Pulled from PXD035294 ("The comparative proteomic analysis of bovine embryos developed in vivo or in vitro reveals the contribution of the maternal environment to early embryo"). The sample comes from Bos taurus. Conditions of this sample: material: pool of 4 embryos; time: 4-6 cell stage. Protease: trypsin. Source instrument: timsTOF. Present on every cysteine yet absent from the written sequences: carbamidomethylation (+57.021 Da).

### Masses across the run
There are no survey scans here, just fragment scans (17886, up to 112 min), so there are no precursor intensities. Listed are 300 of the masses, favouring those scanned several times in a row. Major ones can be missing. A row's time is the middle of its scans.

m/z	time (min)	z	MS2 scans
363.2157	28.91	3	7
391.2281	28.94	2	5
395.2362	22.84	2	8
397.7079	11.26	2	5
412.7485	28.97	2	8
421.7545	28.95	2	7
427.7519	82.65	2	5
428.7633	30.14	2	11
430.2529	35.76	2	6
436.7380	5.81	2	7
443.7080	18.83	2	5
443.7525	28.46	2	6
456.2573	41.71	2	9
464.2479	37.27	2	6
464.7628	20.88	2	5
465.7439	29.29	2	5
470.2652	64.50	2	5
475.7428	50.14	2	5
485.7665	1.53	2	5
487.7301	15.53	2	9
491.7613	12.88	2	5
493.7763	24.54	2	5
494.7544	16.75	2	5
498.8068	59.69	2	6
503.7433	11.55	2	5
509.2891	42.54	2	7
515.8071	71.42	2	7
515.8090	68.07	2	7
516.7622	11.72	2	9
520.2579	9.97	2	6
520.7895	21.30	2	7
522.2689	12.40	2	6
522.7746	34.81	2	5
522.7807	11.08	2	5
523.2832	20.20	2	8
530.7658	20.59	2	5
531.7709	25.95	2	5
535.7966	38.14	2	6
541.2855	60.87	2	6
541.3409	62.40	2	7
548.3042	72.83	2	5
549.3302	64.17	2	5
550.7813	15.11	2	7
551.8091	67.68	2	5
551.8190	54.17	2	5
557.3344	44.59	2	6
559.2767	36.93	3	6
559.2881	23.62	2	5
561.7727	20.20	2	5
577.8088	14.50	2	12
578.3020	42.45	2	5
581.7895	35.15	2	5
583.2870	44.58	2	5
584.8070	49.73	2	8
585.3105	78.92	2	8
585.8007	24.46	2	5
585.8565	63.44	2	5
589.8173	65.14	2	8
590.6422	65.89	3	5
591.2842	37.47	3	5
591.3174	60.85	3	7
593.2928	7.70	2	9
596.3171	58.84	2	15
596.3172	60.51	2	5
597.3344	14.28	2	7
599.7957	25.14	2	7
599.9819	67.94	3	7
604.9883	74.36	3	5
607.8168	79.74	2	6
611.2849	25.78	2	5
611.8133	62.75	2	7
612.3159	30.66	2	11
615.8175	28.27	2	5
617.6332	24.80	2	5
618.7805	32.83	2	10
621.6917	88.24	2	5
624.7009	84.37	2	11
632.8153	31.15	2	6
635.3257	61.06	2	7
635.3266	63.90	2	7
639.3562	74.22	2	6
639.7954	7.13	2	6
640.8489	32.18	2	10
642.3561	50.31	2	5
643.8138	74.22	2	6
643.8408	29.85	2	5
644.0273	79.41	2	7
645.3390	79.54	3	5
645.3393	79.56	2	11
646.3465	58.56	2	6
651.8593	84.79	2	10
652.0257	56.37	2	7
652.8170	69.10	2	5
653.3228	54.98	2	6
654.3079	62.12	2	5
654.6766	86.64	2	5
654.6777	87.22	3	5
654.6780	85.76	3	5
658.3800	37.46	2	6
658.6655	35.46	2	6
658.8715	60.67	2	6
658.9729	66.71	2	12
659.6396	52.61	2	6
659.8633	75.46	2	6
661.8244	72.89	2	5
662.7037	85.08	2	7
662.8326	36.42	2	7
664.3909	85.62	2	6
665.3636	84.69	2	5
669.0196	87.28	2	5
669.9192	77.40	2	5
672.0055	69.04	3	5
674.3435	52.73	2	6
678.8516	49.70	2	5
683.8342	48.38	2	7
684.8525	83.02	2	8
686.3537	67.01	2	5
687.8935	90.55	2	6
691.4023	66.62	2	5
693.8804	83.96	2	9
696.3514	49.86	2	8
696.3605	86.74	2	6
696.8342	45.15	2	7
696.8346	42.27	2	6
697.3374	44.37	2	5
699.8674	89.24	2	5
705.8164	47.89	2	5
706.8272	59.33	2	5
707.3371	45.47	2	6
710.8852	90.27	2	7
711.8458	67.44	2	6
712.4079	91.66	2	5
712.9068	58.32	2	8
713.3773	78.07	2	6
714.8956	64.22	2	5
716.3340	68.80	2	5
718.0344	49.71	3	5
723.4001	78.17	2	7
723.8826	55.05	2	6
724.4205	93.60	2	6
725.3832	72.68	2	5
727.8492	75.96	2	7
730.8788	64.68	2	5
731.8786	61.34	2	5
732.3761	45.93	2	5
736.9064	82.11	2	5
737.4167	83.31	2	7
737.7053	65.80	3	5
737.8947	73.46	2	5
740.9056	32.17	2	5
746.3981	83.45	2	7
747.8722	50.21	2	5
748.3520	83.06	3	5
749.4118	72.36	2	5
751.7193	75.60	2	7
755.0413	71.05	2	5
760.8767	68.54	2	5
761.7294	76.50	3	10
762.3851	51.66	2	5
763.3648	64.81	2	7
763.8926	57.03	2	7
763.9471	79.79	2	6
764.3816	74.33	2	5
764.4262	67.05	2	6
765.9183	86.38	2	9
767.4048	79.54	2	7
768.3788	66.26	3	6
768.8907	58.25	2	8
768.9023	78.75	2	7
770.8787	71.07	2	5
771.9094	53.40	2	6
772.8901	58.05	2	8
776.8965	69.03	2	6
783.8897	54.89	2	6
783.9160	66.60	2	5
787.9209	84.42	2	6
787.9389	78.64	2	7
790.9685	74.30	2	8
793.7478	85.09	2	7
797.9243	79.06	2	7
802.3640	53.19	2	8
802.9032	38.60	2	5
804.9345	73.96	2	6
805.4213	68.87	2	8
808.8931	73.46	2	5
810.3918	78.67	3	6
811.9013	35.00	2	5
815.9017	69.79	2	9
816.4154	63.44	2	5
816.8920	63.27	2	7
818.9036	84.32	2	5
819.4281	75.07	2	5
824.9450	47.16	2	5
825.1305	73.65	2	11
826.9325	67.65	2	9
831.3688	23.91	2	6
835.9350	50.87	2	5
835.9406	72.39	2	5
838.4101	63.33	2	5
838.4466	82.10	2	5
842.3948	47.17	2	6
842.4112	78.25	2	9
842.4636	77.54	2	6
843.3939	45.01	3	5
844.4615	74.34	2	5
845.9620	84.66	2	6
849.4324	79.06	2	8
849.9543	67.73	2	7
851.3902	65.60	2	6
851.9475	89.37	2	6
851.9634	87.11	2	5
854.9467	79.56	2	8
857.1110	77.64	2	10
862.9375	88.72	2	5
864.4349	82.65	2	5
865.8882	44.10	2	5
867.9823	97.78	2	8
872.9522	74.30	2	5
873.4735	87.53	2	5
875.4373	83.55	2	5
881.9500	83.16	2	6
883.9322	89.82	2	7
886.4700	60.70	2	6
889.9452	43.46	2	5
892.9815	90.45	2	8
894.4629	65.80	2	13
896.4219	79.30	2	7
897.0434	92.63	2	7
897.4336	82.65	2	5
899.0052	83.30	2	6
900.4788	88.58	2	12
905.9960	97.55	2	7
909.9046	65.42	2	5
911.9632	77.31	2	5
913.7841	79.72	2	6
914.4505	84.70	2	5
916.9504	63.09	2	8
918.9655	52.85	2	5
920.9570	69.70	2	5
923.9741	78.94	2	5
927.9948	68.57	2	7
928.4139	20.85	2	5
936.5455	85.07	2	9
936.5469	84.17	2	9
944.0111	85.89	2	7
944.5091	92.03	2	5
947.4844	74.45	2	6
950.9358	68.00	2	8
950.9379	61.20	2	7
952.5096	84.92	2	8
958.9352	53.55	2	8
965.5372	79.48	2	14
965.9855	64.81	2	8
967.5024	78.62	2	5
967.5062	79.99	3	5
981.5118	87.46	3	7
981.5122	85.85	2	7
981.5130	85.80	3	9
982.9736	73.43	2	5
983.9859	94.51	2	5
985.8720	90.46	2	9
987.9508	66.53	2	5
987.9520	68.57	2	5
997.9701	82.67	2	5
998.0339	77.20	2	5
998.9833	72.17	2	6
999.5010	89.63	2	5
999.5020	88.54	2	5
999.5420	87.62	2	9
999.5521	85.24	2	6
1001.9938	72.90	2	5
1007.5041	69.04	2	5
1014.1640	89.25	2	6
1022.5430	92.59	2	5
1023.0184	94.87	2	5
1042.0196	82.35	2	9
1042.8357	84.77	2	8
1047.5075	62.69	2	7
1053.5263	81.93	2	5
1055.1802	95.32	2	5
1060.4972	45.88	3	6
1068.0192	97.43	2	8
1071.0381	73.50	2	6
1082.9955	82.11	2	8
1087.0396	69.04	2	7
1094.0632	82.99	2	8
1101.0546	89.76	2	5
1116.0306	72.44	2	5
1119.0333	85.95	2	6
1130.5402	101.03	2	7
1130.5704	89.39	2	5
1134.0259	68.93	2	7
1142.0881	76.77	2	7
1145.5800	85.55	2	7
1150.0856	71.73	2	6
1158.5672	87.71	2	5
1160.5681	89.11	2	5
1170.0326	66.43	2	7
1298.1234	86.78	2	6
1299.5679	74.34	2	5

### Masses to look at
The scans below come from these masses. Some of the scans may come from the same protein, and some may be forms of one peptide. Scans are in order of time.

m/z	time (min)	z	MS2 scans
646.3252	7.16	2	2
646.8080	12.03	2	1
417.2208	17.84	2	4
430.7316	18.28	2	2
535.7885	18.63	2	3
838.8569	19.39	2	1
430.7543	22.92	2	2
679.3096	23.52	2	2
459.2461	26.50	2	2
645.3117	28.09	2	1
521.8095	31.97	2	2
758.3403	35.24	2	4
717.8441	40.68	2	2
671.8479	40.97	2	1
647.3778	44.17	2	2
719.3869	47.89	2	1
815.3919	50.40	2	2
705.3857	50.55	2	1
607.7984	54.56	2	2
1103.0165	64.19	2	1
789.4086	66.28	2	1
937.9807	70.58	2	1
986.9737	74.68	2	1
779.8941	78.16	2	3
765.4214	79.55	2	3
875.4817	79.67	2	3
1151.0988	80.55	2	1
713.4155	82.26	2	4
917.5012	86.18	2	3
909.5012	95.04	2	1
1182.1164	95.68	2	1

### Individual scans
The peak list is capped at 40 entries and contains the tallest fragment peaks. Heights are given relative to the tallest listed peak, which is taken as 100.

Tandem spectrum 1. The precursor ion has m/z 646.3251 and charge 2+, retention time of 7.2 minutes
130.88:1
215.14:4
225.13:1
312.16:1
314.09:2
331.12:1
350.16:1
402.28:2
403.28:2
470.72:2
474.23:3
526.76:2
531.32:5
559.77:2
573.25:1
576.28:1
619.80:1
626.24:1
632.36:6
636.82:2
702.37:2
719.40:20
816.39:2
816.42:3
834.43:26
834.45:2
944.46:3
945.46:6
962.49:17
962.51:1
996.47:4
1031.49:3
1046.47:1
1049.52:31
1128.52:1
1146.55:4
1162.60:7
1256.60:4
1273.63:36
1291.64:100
Leading candidate: ELSQDSTERVK - confident
From: Spermine synthase (SMS, Q3SZA5)
Annotated peaks: [(215.14, "a2"), (225.13, "b2-H2O"), (331.12, "internal SQD"), (402.28, "y3"), (474.23, "internal STER"), (531.32, "y4"), (573.25, "b5"), (632.36, "y5"), (702.37, "y6-NH3"), (719.40, "y6"), (816.42, "y7-H2O"), (834.43, "y7"), (944.46, "y8-H2O"), (945.46, "y8-NH3"), (962.49, "y8"), (1031.49, "y9-H2O"), (1046.47, "b9"), (1049.52, "y9"), (1128.52, "b10-NH3"), (1162.60, "y10"), (1291.64, "parent")]

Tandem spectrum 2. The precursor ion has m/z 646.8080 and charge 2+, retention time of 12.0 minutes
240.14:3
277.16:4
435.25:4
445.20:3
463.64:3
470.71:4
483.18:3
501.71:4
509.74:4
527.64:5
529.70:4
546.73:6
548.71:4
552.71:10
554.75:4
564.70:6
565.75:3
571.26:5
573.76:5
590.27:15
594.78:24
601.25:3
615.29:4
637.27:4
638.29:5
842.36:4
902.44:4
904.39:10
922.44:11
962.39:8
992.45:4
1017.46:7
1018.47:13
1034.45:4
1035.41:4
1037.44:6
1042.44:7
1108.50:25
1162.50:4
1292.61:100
Leading candidate: IAADFRNNDEK - confident
From: Heat shock protein 105 kDa (HSPH1, Q0IIM3)
Annotated peaks: [(554.75, "y9++"), (573.76, "b10++"), (590.27, "y10++"), (601.25, "y5-H2O"), (638.29, "parent-NH3++"), (902.44, "b8"), (922.44, "y7"), (1017.46, "b9"), (1108.50, "y9"), (1162.50, "y10-NH3"), (1292.61, "parent")]

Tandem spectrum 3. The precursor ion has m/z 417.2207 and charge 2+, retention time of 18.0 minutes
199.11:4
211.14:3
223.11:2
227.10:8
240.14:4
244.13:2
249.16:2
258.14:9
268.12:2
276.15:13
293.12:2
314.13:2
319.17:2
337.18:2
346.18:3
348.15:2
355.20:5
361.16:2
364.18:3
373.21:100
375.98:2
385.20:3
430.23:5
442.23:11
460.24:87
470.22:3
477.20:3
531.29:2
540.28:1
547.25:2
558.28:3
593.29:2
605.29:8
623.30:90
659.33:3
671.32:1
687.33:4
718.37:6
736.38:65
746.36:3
Leading candidate: not identified

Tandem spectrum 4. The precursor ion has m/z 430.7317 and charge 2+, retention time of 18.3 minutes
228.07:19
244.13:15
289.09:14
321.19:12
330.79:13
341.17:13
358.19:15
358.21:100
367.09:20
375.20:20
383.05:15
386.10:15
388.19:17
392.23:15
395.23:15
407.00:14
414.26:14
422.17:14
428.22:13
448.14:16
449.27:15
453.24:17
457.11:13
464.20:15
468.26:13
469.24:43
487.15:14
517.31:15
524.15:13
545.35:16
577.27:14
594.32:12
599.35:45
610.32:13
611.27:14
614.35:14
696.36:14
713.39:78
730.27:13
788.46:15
Leading candidate: FNIQPNK - probable
From: NADH-cytochrome b5 reductase 1 (CYB5R1, Q3MHW9)
Annotated peaks: [(244.13, "y2-NH3"), (358.21, "y3"), (375.20, "b3"), (469.24, "y4-NH3"), (599.35, "y5"), (696.36, "y6-NH3"), (713.39, "y6")]

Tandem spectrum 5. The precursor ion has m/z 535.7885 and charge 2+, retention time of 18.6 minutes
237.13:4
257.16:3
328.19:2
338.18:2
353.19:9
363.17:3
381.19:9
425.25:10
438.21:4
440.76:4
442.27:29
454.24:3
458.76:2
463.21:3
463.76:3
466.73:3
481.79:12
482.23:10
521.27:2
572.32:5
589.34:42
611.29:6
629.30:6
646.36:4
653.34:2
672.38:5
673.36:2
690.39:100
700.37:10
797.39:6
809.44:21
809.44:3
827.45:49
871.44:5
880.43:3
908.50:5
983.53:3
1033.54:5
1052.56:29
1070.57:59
Leading candidate: SGVHTFPAVR - confident
From: Ig-like domain-containing protein (A0A3Q1LPG0)
Annotated peaks: [(237.13, "internal VH"), (257.16, "y2-NH3"), (328.19, "y3-NH3"), (338.18, "internal VHT"), (353.19, "a4"), (363.17, "b4-H2O"), (381.19, "b4"), (425.25, "y4-NH3"), (442.27, "y4"), (454.24, "a5"), (463.76, "y8++"), (482.23, "b5"), (572.32, "y5-NH3"), (589.34, "y5"), (611.29, "b6-H2O"), (629.30, "b6"), (672.38, "y6-H2O"), (673.36, "y6-NH3"), (690.39, "y6"), (797.39, "b8"), (809.44, "y7-H2O"), (827.45, "y7"), (908.50, "y8-H2O"), (983.53, "y9"), (1070.57, "parent")]

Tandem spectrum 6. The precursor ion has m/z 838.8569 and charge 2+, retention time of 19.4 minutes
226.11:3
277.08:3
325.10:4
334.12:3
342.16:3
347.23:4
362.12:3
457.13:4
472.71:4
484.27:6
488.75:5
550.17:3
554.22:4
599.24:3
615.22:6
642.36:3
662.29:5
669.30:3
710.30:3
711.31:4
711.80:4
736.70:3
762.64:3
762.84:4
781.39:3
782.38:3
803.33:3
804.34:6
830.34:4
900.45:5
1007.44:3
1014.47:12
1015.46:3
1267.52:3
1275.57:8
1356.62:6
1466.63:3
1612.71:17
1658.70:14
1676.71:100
Leading candidate: AWM[Oxidation]EENEEGTHSLK - probable
From: Intercellular adhesion molecule 1 (ICAM1, Q95132)
Annotated peaks: [(347.23, "y3"), (599.24, "b5-CH4SO"), (642.36, "y6"), (710.30, "y12++"), (803.33, "y13++"), (830.34, "parent-NH3++"), (900.45, "y8"), (1014.47, "y9"), (1676.71, "parent")]

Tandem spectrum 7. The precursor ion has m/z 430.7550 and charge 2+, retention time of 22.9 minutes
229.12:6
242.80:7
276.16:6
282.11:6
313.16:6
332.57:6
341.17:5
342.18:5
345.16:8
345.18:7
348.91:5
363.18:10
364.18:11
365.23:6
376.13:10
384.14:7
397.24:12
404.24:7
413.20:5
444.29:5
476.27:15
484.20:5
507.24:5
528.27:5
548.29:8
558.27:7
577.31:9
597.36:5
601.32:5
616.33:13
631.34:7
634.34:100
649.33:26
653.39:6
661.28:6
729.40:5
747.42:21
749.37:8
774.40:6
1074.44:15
Leading candidate: LIGTLSEK - confident
From: Cytoskeleton-associated protein 5 (CKAP5, A0AAA9T894)
Annotated peaks: [(345.18, "y3-H2O"), (476.27, "y4"), (616.33, "y6-H2O"), (634.34, "y6"), (729.40, "y7-H2O"), (747.42, "y7")]

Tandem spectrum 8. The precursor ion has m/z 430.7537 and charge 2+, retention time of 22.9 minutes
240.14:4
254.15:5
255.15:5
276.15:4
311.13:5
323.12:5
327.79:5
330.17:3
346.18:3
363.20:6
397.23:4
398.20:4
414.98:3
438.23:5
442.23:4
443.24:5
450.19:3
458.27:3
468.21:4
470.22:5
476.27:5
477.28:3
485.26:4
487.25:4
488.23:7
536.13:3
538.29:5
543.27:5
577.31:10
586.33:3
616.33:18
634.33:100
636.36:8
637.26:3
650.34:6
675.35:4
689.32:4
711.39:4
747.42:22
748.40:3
Same precursor as scan 7 and at about the same time. The peaks in common include scan 7's y4, y6 and y7.
Leading candidate: LIGTLSEK - confident
From: Cytoskeleton-associated protein 5 (CKAP5, A0AAA9T894)
Annotated peaks: [(276.15, "y2"), (458.27, "y4-H2O"), (476.27, "y4"), (577.31, "y5"), (616.33, "y6-H2O"), (634.33, "y6"), (747.42, "y7")]

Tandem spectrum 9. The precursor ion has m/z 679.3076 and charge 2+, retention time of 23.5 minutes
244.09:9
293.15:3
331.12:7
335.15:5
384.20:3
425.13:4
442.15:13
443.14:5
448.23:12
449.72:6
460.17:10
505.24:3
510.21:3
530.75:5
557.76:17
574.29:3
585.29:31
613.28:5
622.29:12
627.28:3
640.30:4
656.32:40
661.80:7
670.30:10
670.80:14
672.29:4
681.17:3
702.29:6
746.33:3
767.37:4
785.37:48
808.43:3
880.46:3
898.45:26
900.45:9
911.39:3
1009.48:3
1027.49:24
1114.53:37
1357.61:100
Leading candidate: NESELEAHLCR - confident
From: Cytoskeleton-associated protein 5 (CKAP5, A0AAA9T894)
Annotated peaks: [(244.09, "b2"), (331.12, "b3"), (335.15, "y2"), (442.15, "b4-H2O"), (443.14, "b4-NH3"), (448.23, "y3"), (449.72, "y7++"), (460.17, "b4"), (505.24, "y8-H2O++"), (557.76, "y9++"), (585.29, "y4"), (613.28, "y10-H2O++"), (622.29, "y10++"), (656.32, "y5"), (670.30, "parent-H2O++"), (670.80, "parent-NH3++"), (702.29, "b6"), (785.37, "y6"), (898.45, "y7"), (1009.48, "y8-H2O"), (1027.49, "y8"), (1114.53, "y9"), (1357.61, "parent")]

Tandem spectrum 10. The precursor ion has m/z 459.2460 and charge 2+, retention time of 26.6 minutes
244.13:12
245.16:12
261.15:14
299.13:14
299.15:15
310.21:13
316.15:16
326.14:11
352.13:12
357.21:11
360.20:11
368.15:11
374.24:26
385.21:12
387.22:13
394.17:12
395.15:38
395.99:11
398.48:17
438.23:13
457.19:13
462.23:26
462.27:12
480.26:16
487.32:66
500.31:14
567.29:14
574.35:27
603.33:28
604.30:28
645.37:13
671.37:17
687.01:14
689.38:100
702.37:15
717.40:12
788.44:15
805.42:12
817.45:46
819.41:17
Leading candidate: EVDSLLNK - confident
From: Spermine synthase (SMS, Q3SZA5)
Annotated peaks: [(244.13, "y2-NH3"), (261.15, "y2"), (316.15, "a3"), (357.21, "y3-NH3"), (374.24, "y3"), (487.32, "y4"), (574.35, "y5"), (671.37, "y6-H2O"), (689.38, "y6"), (788.44, "y7")]

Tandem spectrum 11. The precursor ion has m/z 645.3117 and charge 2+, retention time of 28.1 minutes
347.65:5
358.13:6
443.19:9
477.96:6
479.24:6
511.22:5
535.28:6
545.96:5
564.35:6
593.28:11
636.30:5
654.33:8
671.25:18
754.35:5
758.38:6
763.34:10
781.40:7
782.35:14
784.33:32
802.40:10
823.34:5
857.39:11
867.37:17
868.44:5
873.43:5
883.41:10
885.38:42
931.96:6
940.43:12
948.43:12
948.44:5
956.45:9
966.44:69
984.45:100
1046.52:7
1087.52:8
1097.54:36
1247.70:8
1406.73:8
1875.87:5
Leading candidate: TTNGCHLTVISS - confident
From: Breast cancer anti-estrogen resistance 4 (BCAR4, A9Q1J9)
Annotated peaks: [(443.19, "b8++"), (636.30, "parent-H2O++"), (671.25, "b6"), (784.33, "b7"), (857.39, "a8"), (867.37, "b8-H2O"), (885.38, "b8"), (956.45, "a9"), (966.44, "b9-H2O"), (984.45, "b9"), (1087.52, "y10"), (1097.54, "b10")]

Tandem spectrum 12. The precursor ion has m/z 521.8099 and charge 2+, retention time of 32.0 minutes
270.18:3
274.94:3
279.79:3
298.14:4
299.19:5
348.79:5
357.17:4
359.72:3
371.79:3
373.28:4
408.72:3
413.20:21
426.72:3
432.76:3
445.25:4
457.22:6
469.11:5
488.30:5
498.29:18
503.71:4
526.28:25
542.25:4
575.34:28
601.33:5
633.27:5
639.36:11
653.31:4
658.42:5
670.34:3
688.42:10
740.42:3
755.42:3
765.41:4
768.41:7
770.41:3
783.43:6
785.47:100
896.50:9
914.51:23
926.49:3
Leading candidate: KEPISDILK - confident
From: Ectonucleotide pyrophosphatase/phosphodiesterase family member 1 (ENPP1, F1MNS5)
Annotated peaks: [(373.28, "y3"), (413.20, "internal PISD"), (488.30, "y4"), (526.28, "internal PISDI"), (575.34, "y5"), (653.31, "b6-NH3"), (670.34, "b6"), (688.42, "y6"), (755.42, "a7"), (765.41, "b7-H2O"), (783.43, "b7"), (785.47, "y7"), (896.50, "b8"), (914.51, "y8")]

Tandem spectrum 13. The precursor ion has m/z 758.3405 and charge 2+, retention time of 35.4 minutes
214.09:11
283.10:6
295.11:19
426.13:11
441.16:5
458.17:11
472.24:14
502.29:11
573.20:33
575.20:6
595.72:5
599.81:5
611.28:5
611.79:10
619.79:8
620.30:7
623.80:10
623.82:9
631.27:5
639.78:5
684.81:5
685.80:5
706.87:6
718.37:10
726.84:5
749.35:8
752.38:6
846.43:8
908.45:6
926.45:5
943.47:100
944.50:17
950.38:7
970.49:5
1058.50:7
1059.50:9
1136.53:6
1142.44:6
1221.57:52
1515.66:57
Leading candidate: FM[Oxidation]YDPQTDQNIK - confident
From: Ubiquitin carboxyl-terminal hydrolase 7 (USP7, A0AAA9RSD8)
Annotated peaks: [(295.11, "b2"), (426.13, "internal M[Oxidation]YD"), (458.17, "b3"), (472.24, "y8++"), (502.29, "y4"), (573.20, "b4"), (611.28, "y10++"), (684.81, "y11++"), (718.37, "y6"), (846.43, "y7"), (926.45, "y8-NH3"), (943.47, "y8"), (950.38, "b8-CH4SO"), (1058.50, "y9"), (1059.50, "y9 13C"), (1142.44, "b9"), (1221.57, "y10"), (1515.66, "parent")]

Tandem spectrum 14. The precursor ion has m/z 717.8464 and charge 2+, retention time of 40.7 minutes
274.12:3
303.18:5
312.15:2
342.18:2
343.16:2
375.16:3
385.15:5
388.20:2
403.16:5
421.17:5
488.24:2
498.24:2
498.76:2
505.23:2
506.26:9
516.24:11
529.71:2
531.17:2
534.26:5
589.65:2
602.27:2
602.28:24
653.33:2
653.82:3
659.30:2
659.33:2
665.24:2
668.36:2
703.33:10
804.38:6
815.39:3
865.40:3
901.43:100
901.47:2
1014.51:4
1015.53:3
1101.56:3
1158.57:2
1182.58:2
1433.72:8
Leading candidate: EFGSLPTTPSDQR - confident
From: Syntaxin-7 (STX7, Q3ZBT5)
Annotated peaks: [(303.18, "y2"), (343.16, "y6-H2O++"), (403.16, "b4-H2O"), (421.17, "b4"), (498.76, "y9-H2O++"), (505.23, "y4"), (506.26, "a5"), (516.24, "b5-H2O"), (534.26, "b5"), (602.28, "y5"), (703.33, "y6"), (804.38, "y7"), (815.39, "b8-H2O"), (901.43, "y8"), (1014.51, "y9"), (1158.57, "y11")]

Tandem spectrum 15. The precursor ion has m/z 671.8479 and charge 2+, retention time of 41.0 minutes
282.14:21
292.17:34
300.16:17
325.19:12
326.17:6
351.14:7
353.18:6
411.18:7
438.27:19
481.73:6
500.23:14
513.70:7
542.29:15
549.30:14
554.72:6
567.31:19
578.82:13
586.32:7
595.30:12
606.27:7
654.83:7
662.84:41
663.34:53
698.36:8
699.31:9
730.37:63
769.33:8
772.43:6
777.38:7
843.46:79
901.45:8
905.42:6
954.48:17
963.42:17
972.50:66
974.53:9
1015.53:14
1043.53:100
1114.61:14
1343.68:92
Leading candidate: EGLAELYEYKK - confident
From: Cytoskeleton-associated protein 5 (CKAP5, A0AAA9T894)
Annotated peaks: [(282.14, "b3-H2O"), (292.17, "internal YK"), (353.18, "b4-H2O"), (438.27, "y3"), (500.23, "b5"), (549.30, "y4-H2O"), (567.31, "y4"), (578.82, "y9++"), (595.30, "b6-H2O"), (662.84, "parent-H2O++"), (663.34, "parent-H2O++ 13C"), (730.37, "y5"), (843.46, "y6"), (905.42, "b8"), (954.48, "y7-H2O"), (972.50, "y7"), (1043.53, "y8")]

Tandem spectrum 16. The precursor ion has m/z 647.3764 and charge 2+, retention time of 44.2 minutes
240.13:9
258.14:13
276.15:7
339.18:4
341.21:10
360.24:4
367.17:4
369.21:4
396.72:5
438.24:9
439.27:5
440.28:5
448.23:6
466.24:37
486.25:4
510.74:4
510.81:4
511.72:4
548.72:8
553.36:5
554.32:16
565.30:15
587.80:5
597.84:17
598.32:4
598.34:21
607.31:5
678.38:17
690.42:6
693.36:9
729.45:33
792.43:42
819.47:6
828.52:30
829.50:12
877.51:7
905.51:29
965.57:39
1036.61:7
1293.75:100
Leading candidate: VSAAHVINIIEK - confident
From: ATP binding cassette subfamily B member 1 (ABCB1, A0A3Q1MB23)
Annotated peaks: [(240.13, "b3-H2O"), (258.14, "b3"), (276.15, "y2"), (341.21, "internal INI"), (367.17, "internal SAAH"), (396.72, "b8++"), (438.24, "a5"), (440.28, "internal VINI"), (448.23, "b5-H2O"), (466.24, "b5"), (554.32, "y10++"), (565.30, "b6"), (597.84, "y11++"), (598.34, "y5-H2O"), (678.38, "b7"), (729.45, "y6"), (792.43, "b8"), (828.52, "y7"), (877.51, "a9"), (905.51, "b9"), (965.57, "y8"), (1036.61, "y9"), (1293.75, "parent")]

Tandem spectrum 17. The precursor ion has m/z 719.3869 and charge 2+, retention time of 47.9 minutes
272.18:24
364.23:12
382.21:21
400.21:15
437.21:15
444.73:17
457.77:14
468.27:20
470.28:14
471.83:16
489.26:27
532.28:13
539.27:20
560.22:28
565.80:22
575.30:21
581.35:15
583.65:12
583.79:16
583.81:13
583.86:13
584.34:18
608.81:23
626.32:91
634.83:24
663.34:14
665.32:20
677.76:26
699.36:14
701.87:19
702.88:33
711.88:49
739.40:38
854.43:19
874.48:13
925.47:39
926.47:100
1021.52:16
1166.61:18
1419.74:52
Leading candidate: LGTQLADLHLDNK - confident
From: protein-ribulosamine 3-kinase (FN3KRP, Q0P592)
Annotated peaks: [(364.23, "internal LHL"), (382.21, "b4-H2O"), (400.21, "b4"), (437.21, "internal ADLH"), (489.26, "y4"), (575.30, "y10-NH3++"), (583.81, "y10++"), (584.34, "b6"), (626.32, "y5"), (699.36, "b7"), (739.40, "y6"), (854.43, "y7"), (925.47, "y8"), (1021.52, "y9-NH3"), (1166.61, "y10")]

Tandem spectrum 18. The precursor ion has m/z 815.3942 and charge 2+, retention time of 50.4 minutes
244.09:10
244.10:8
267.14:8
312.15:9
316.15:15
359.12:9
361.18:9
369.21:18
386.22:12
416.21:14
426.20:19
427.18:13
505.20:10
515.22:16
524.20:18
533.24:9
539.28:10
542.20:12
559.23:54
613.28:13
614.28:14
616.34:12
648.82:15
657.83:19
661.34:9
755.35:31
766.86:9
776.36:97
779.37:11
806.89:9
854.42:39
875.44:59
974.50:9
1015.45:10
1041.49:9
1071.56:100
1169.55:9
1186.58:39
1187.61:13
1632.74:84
Leading candidate: SLDQDPVVCAQEIR - confident
From: Heat shock protein 105 kDa (HSPH1, Q0IIM3)
Annotated peaks: [(312.15, "internal DPV"), (316.15, "b3"), (426.20, "b4-H2O"), (427.18, "b4-NH3"), (542.20, "b5-NH3"), (559.23, "b5"), (616.34, "y5"), (648.82, "y11-H2O++"), (657.83, "y11++"), (755.35, "b7"), (776.36, "y6"), (806.89, "parent-NH3++"), (854.42, "b8"), (875.44, "y7"), (974.50, "y8"), (1071.56, "y9"), (1169.55, "y10-NH3"), (1186.58, "y10")]

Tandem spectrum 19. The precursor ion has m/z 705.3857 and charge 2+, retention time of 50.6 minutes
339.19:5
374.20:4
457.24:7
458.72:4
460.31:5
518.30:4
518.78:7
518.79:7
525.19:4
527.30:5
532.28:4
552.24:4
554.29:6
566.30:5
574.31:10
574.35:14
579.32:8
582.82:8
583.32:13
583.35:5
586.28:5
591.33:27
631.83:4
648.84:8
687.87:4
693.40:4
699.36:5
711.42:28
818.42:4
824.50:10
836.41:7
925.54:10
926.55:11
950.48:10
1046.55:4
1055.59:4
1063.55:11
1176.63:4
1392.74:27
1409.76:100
Leading candidate: LDQQTLHNLLSK - confident
From: Origin recognition complex subunit 2 (ORC2, A6QNM3)
Annotated peaks: [(460.31, "y4"), (518.30, "y9-H2O++"), (518.79, "y9-NH3++"), (527.30, "y9++"), (532.28, "b9++"), (574.35, "y5"), (582.82, "y10-NH3++"), (586.28, "b5"), (591.33, "y10++"), (648.84, "y11++"), (693.40, "y6-H2O"), (699.36, "b6"), (711.42, "y6"), (818.42, "b7-H2O"), (824.50, "y7"), (836.41, "b7"), (925.54, "y8"), (926.55, "y8 13C"), (950.48, "b8"), (1063.55, "b9"), (1176.63, "b10"), (1409.76, "parent")]

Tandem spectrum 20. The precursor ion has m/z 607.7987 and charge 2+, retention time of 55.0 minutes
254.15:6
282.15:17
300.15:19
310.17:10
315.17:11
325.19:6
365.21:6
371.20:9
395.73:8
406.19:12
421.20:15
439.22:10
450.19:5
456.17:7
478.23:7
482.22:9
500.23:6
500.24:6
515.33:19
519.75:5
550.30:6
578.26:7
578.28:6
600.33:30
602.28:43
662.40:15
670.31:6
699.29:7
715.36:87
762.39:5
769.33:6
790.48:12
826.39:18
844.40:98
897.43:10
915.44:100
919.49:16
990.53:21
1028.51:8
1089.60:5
Compared with scan 15, this peptide measures about 128.10 Da lighter. The peaks in common include scan 15's b5. Moved by the same mass: scan 15's y3 to 310.17 (y2 here), y4 to 439.22 (y3 here), y5 to 602.28 (y4 here), y6 to 715.36 (y5 here), y7 to 844.40 (y6 here).
Leading candidate: EGLAELYEYK - confident
From: Cytoskeleton-associated protein 5 (CKAP5, A0AAA9T894)
Annotated peaks: [(282.15, "b3-H2O"), (310.17, "y2"), (371.20, "b4"), (421.20, "y3-H2O"), (439.22, "y3"), (456.17, "internal YEY"), (482.22, "b5-H2O"), (500.23, "b5"), (602.28, "y4"), (715.36, "y5"), (826.39, "y6-H2O"), (844.40, "y6"), (897.43, "y7-H2O"), (915.44, "y7")]

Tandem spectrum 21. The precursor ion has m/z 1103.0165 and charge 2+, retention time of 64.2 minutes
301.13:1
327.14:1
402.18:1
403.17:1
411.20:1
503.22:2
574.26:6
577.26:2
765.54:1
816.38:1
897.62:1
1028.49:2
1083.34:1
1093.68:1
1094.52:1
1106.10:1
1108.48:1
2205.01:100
Leading candidate: YHTTAPQLDADGSYFLYSR - possible
From: Ig-like domain-containing protein (A0A3Q1LPG0), if the peptide is right
Annotated peaks: [(503.22, "b4"), (574.26, "b5"), (816.38, "y14++"), (2205.01, "parent")]

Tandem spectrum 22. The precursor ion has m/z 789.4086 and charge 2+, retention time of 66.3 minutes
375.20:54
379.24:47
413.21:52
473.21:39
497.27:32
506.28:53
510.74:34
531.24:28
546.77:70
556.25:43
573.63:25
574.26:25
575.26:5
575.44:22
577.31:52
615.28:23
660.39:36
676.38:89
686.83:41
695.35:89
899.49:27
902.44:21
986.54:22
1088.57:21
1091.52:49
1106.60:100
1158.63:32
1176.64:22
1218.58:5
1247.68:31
Leading candidate: AVCAATSQLVSELTK - probable
From: DIAPH1 protein (A0ABI0P1R2)
Annotated peaks: [(473.21, "b5"), (556.25, "b6-H2O"), (574.26, "b6"), (577.31, "y5"), (676.38, "y6"), (695.35, "y13-H2O++"), (902.44, "b9"), (986.54, "y9-H2O"), (1088.57, "y10-NH3"), (1158.63, "y11-H2O"), (1176.64, "y11"), (1247.68, "y12")]

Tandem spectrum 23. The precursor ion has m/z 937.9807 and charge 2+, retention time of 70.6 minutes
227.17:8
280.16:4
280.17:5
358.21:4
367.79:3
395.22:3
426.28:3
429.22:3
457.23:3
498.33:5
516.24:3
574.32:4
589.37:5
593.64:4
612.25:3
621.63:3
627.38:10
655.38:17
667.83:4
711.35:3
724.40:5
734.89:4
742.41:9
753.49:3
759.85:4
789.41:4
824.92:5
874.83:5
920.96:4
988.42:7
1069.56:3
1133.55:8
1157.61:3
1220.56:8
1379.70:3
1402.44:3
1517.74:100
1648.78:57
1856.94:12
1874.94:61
Leading candidate: ILMPSLSPTM[Oxidation]EEGNIVK - probable
From: Pyruvate dehydrogenase protein X component (PDHX, P22439)
Annotated peaks: [(227.17, "b2"), (358.21, "b3"), (655.38, "b6"), (724.40, "b7-H2O"), (742.41, "b7"), (1069.56, "b10-H2O"), (1133.55, "y10"), (1220.56, "y11"), (1517.74, "y14"), (1648.78, "y15"), (1874.94, "parent")]

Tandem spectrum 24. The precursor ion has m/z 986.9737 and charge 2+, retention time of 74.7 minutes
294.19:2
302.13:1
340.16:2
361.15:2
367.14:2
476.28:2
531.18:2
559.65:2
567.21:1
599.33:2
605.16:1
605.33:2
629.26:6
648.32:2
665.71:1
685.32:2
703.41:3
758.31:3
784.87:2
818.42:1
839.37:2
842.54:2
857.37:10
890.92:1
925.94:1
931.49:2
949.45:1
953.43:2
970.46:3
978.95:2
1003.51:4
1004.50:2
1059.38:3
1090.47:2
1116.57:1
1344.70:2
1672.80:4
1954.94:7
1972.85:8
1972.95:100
Leading candidate: DHNYVEVLGQDVQESLK - confident
From: Origin recognition complex subunit 2 (ORC2, A6QNM3)
Annotated peaks: [(367.14, "b3"), (476.28, "y4"), (599.33, "y11-H2O++"), (629.26, "b5"), (685.32, "b12++"), (703.41, "y6"), (758.31, "b6"), (818.42, "y7"), (839.37, "b7-H2O"), (857.37, "b7"), (953.43, "b8-NH3"), (970.46, "b8"), (1003.51, "y9"), (1116.57, "y10"), (1344.70, "y12"), (1972.95, "parent")]

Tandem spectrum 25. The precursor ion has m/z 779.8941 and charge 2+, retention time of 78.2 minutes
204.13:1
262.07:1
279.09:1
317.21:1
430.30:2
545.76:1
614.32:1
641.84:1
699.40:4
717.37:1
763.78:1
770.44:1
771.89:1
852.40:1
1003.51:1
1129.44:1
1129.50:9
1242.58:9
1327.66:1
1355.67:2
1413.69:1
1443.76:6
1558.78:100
Leading candidate: DYFLFRDGDILGK - probable
From: 10 kDa heat shock protein, mitochondrial (HSPE1, P61603)
Annotated peaks: [(204.13, "y2"), (317.21, "y3"), (430.30, "y4"), (717.37, "y7"), (1003.51, "y9-NH3"), (1129.50, "b9"), (1242.58, "b10"), (1327.66, "a11"), (1355.67, "b11"), (1443.76, "y12"), (1558.78, "parent")]

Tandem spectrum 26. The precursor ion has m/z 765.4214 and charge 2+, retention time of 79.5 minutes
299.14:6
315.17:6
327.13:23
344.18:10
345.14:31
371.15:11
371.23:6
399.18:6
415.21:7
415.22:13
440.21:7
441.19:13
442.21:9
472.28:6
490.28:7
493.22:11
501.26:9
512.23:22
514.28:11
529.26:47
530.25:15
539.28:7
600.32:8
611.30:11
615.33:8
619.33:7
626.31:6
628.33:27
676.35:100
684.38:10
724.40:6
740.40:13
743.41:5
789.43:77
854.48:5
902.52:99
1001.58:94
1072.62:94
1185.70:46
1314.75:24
Leading candidate: NTELAVLLGETEIK - confident
From: Isoleucine--tRNA ligase, cytoplasmic (IARS1, A0AAA9TK25)
Annotated peaks: [(327.13, "b3-H2O"), (344.18, "internal TEL"), (345.14, "b3"), (371.23, "y3-H2O"), (440.21, "b4-H2O"), (441.19, "b4-NH3"), (472.28, "y4-H2O"), (490.28, "y4"), (512.23, "b5-NH3"), (529.26, "b5"), (611.30, "b6-NH3"), (619.33, "y5"), (628.33, "b6"), (676.35, "y6"), (789.43, "y7"), (854.48, "b8"), (902.52, "y8"), (1001.58, "y9"), (1072.62, "y10"), (1185.70, "y11"), (1314.75, "y12")]

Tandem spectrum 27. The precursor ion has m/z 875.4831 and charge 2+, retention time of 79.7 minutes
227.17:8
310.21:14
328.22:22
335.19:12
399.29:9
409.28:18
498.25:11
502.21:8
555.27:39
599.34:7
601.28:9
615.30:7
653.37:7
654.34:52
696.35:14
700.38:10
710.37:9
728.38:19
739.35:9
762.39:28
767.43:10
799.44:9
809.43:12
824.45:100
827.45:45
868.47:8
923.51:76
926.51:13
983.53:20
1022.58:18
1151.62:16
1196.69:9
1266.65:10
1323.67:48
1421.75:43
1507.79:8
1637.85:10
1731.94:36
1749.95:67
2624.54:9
Leading candidate: ILTVGDEVVGIVGYTSK - confident
From: 5'-nucleotidase (NT5E, Q05927)
Annotated peaks: [(227.17, "b2"), (310.21, "b3-H2O"), (328.22, "b3"), (335.19, "y3"), (409.28, "b4-H2O"), (498.25, "y4"), (555.27, "y5"), (599.34, "b6"), (654.34, "y6"), (710.37, "b7-H2O"), (728.38, "b7"), (762.39, "y15++"), (767.43, "y7"), (799.44, "a8"), (809.43, "b8-H2O"), (824.45, "y8"), (827.45, "b8"), (923.51, "y9"), (926.51, "b9"), (983.53, "b10"), (1022.58, "y10"), (1151.62, "y11"), (1266.65, "y12"), (1323.67, "y13"), (1749.95, "parent")]

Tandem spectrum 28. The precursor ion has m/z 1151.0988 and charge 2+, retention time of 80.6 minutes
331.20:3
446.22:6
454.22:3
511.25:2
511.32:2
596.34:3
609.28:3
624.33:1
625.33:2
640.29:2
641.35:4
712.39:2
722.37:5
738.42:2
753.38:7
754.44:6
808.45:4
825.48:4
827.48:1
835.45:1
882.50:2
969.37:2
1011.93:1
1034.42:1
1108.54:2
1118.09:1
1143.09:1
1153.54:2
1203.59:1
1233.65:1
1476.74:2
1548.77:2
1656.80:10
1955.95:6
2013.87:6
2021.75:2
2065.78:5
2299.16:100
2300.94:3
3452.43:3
Leading candidate: GNISGVLIAGGENGNIILYDPSK - probable
From: Protein transport protein Sec31A (SEC31A, A0AAA9SZZ0)
Annotated peaks: [(331.20, "y3"), (446.22, "y4"), (511.25, "b6-NH3"), (609.28, "y5"), (624.33, "b7-NH3"), (641.35, "b7"), (722.37, "y6"), (754.44, "b8"), (808.45, "b9-NH3"), (825.48, "b9"), (835.45, "y7"), (882.50, "b10"), (1233.65, "y11"), (1476.74, "y14")]

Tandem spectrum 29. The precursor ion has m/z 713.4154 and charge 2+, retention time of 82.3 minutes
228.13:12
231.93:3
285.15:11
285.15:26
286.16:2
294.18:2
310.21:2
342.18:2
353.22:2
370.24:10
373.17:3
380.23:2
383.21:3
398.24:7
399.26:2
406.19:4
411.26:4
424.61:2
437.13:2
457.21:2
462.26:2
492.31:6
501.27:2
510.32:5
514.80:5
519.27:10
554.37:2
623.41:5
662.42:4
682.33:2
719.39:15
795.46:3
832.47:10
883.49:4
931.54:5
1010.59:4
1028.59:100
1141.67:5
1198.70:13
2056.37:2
Leading candidate: NLGIPVITVLGDSK - confident
From: Cytoskeleton-associated protein 5 (CKAP5, A0AAA9T894)
Annotated peaks: [(228.13, "b2"), (285.15, "b3"), (310.21, "internal IPV"), (370.24, "a4"), (380.23, "b4-H2O"), (398.24, "b4"), (406.19, "y4"), (411.26, "internal PVIT"), (501.27, "y5-H2O"), (510.32, "internal PVITV"), (514.80, "y10++"), (519.27, "y5"), (623.41, "internal PVITVL"), (719.39, "y7"), (832.47, "y8"), (931.54, "y9"), (1010.59, "y10-H2O"), (1028.59, "y10"), (1141.67, "y11"), (1198.70, "y12")]

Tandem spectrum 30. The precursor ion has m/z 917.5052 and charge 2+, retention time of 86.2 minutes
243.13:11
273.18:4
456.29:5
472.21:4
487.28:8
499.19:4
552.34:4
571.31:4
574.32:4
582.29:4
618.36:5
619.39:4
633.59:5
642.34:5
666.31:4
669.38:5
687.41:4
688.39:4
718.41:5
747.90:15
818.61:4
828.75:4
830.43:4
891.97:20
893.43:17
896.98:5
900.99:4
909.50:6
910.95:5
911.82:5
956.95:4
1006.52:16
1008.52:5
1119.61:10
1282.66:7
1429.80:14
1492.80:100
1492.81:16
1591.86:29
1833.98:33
Leading candidate: IEVPLYLLM[Oxidation]EQTQLK - probable
From: Heat shock protein 105 kDa (HSPH1, Q0IIM3)
Annotated peaks: [(243.13, "b2"), (552.34, "b5"), (893.43, "y7"), (1006.52, "y8"), (1119.61, "y9"), (1282.66, "y10"), (1492.81, "y12"), (1591.86, "y13")]

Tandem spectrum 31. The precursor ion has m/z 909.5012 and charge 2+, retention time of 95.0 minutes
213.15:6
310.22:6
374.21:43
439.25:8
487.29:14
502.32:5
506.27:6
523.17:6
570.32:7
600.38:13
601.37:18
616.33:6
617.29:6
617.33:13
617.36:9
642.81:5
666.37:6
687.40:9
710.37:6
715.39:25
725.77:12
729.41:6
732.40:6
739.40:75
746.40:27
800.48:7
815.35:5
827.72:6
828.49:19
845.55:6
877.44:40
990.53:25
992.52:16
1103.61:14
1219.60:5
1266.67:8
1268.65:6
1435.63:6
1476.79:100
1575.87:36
Against scan 30, the neutral mass is about 16.01 Da lighter. Moved by the same mass: that scan's y7 to 877.44, y8 to 990.53, y9 to 1103.61, y10 to 1266.67, y12 to 1476.79.
Leading candidate: IEVPLYLLMEQTQLK - confident
From: Heat shock protein 105 kDa (HSPH1, Q0IIM3)
Annotated peaks: [(374.21, "internal PLY"), (439.25, "b4"), (487.29, "internal PLYL"), (617.36, "y5"), (687.40, "a6"), (715.39, "b6"), (746.40, "y6"), (800.48, "a7"), (828.49, "b7"), (877.44, "y7"), (990.53, "y8"), (1103.61, "y9"), (1266.67, "y10"), (1476.79, "y12"), (1575.87, "y13")]

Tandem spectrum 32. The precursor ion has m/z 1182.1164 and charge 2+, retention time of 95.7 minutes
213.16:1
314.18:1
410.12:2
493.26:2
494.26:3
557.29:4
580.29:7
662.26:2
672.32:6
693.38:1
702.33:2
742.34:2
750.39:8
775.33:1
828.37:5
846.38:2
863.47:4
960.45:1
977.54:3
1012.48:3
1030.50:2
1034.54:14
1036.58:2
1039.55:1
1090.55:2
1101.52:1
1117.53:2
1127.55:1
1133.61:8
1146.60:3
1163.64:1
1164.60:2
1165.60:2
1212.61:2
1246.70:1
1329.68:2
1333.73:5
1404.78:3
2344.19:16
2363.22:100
Leading candidate: ALGSDLDSSLASLVGNLGISGTTSK - confident
From: Clathrin coat assembly protein AP180 (SNAP91, A0AAA9SEM0)
Annotated peaks: [(493.26, "y5"), (557.29, "b6"), (580.29, "y6"), (672.32, "b7"), (693.38, "y7"), (750.39, "y8"), (828.37, "b9-H2O"), (846.38, "b9"), (863.47, "y9"), (977.54, "y10"), (1012.48, "b11-H2O"), (1030.50, "b11"), (1034.54, "y11"), (1117.53, "b12"), (1133.61, "y12"), (1146.60, "y24++"), (1212.61, "b13-H2O"), (1246.70, "y13"), (1329.68, "b14"), (1333.73, "y14"), (1404.78, "y15"), (2363.22, "parent")]

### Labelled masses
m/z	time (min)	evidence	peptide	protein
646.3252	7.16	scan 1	ELSQDSTERVK	SMS
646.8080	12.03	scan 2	IAADFRNNDEK	HSPH1
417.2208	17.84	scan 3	unlabelled	-
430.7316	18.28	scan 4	FNIQPNK	CYB5R1
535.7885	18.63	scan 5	SGVHTFPAVR	Ig-like domain-containing protein (A0A3Q1LPG0)
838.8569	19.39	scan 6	AWM[Oxidation]EENEEGTHSLK	ICAM1
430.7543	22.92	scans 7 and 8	LIGTLSEK	CKAP5
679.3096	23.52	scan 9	NESELEAHLCR	CKAP5
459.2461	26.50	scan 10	EVDSLLNK	SMS
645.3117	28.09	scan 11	TTNGCHLTVISS	BCAR4
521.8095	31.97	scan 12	KEPISDILK	ENPP1
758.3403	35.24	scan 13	FM[Oxidation]YDPQTDQNIK	USP7
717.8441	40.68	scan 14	EFGSLPTTPSDQR	STX7
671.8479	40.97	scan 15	EGLAELYEYKK	CKAP5
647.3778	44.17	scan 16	VSAAHVINIIEK	ABCB1
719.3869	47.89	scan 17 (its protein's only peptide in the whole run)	LGTQLADLHLDNK	FN3KRP (rests on one peptide)
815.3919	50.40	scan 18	SLDQDPVVCAQEIR	HSPH1
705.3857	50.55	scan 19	LDQQTLHNLLSK	ORC2
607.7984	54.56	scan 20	EGLAELYEYK	CKAP5
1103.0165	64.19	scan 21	YHTTAPQLDADGSYFLYSR (uncertain)	Ig-like domain-containing protein (A0A3Q1LPG0), if the peptide is right
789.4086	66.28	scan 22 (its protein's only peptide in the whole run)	AVCAATSQLVSELTK	DIAPH1 protein (A0ABI0P1R2) (rests on one peptide)
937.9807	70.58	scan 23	ILMPSLSPTM[Oxidation]EEGNIVK	PDHX
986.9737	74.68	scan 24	DHNYVEVLGQDVQESLK	ORC2
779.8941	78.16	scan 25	DYFLFRDGDILGK	HSPE1
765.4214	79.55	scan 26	NTELAVLLGETEIK	IARS1
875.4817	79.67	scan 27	ILTVGDEVVGIVGYTSK	NT5E
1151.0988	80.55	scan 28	GNISGVLIAGGENGNIILYDPSK	SEC31A
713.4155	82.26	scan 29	NLGIPVITVLGDSK	CKAP5
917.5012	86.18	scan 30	IEVPLYLLM[Oxidation]EQTQLK	HSPH1
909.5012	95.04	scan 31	IEVPLYLLMEQTQLK	HSPH1
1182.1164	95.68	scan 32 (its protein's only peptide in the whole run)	ALGSDLDSSLASLVGNLGISGTTSK	SNAP91 (rests on one peptide)

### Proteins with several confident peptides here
- Scans 1 and 10: 2 peptides of Spermine synthase (SMS, Q3SZA5). These scans cover residues 84-91 and 98-108 of its 365 residues.
- Scans 2, 18, 30 and 31: 3 peptides of Heat shock protein 105 kDa (HSPH1, Q0IIM3). These scans cover residues 317-331, 730-740 and 774-787 of its 859 residues.
- Scans 7, 8, 9, 15, 20 and 29: 5 peptides of Cytoskeleton-associated protein 5 (CKAP5, A0AAA9T894). These scans cover residues 941-954, 1404-1411, 1786-1796 and 1848-1858 of its 2031 residues.
- Scans 19 and 24: 2 peptides of Origin recognition complex subunit 2 (ORC2, A6QNM3). These scans cover residues 68-84 and 268-279 of its 577 residues.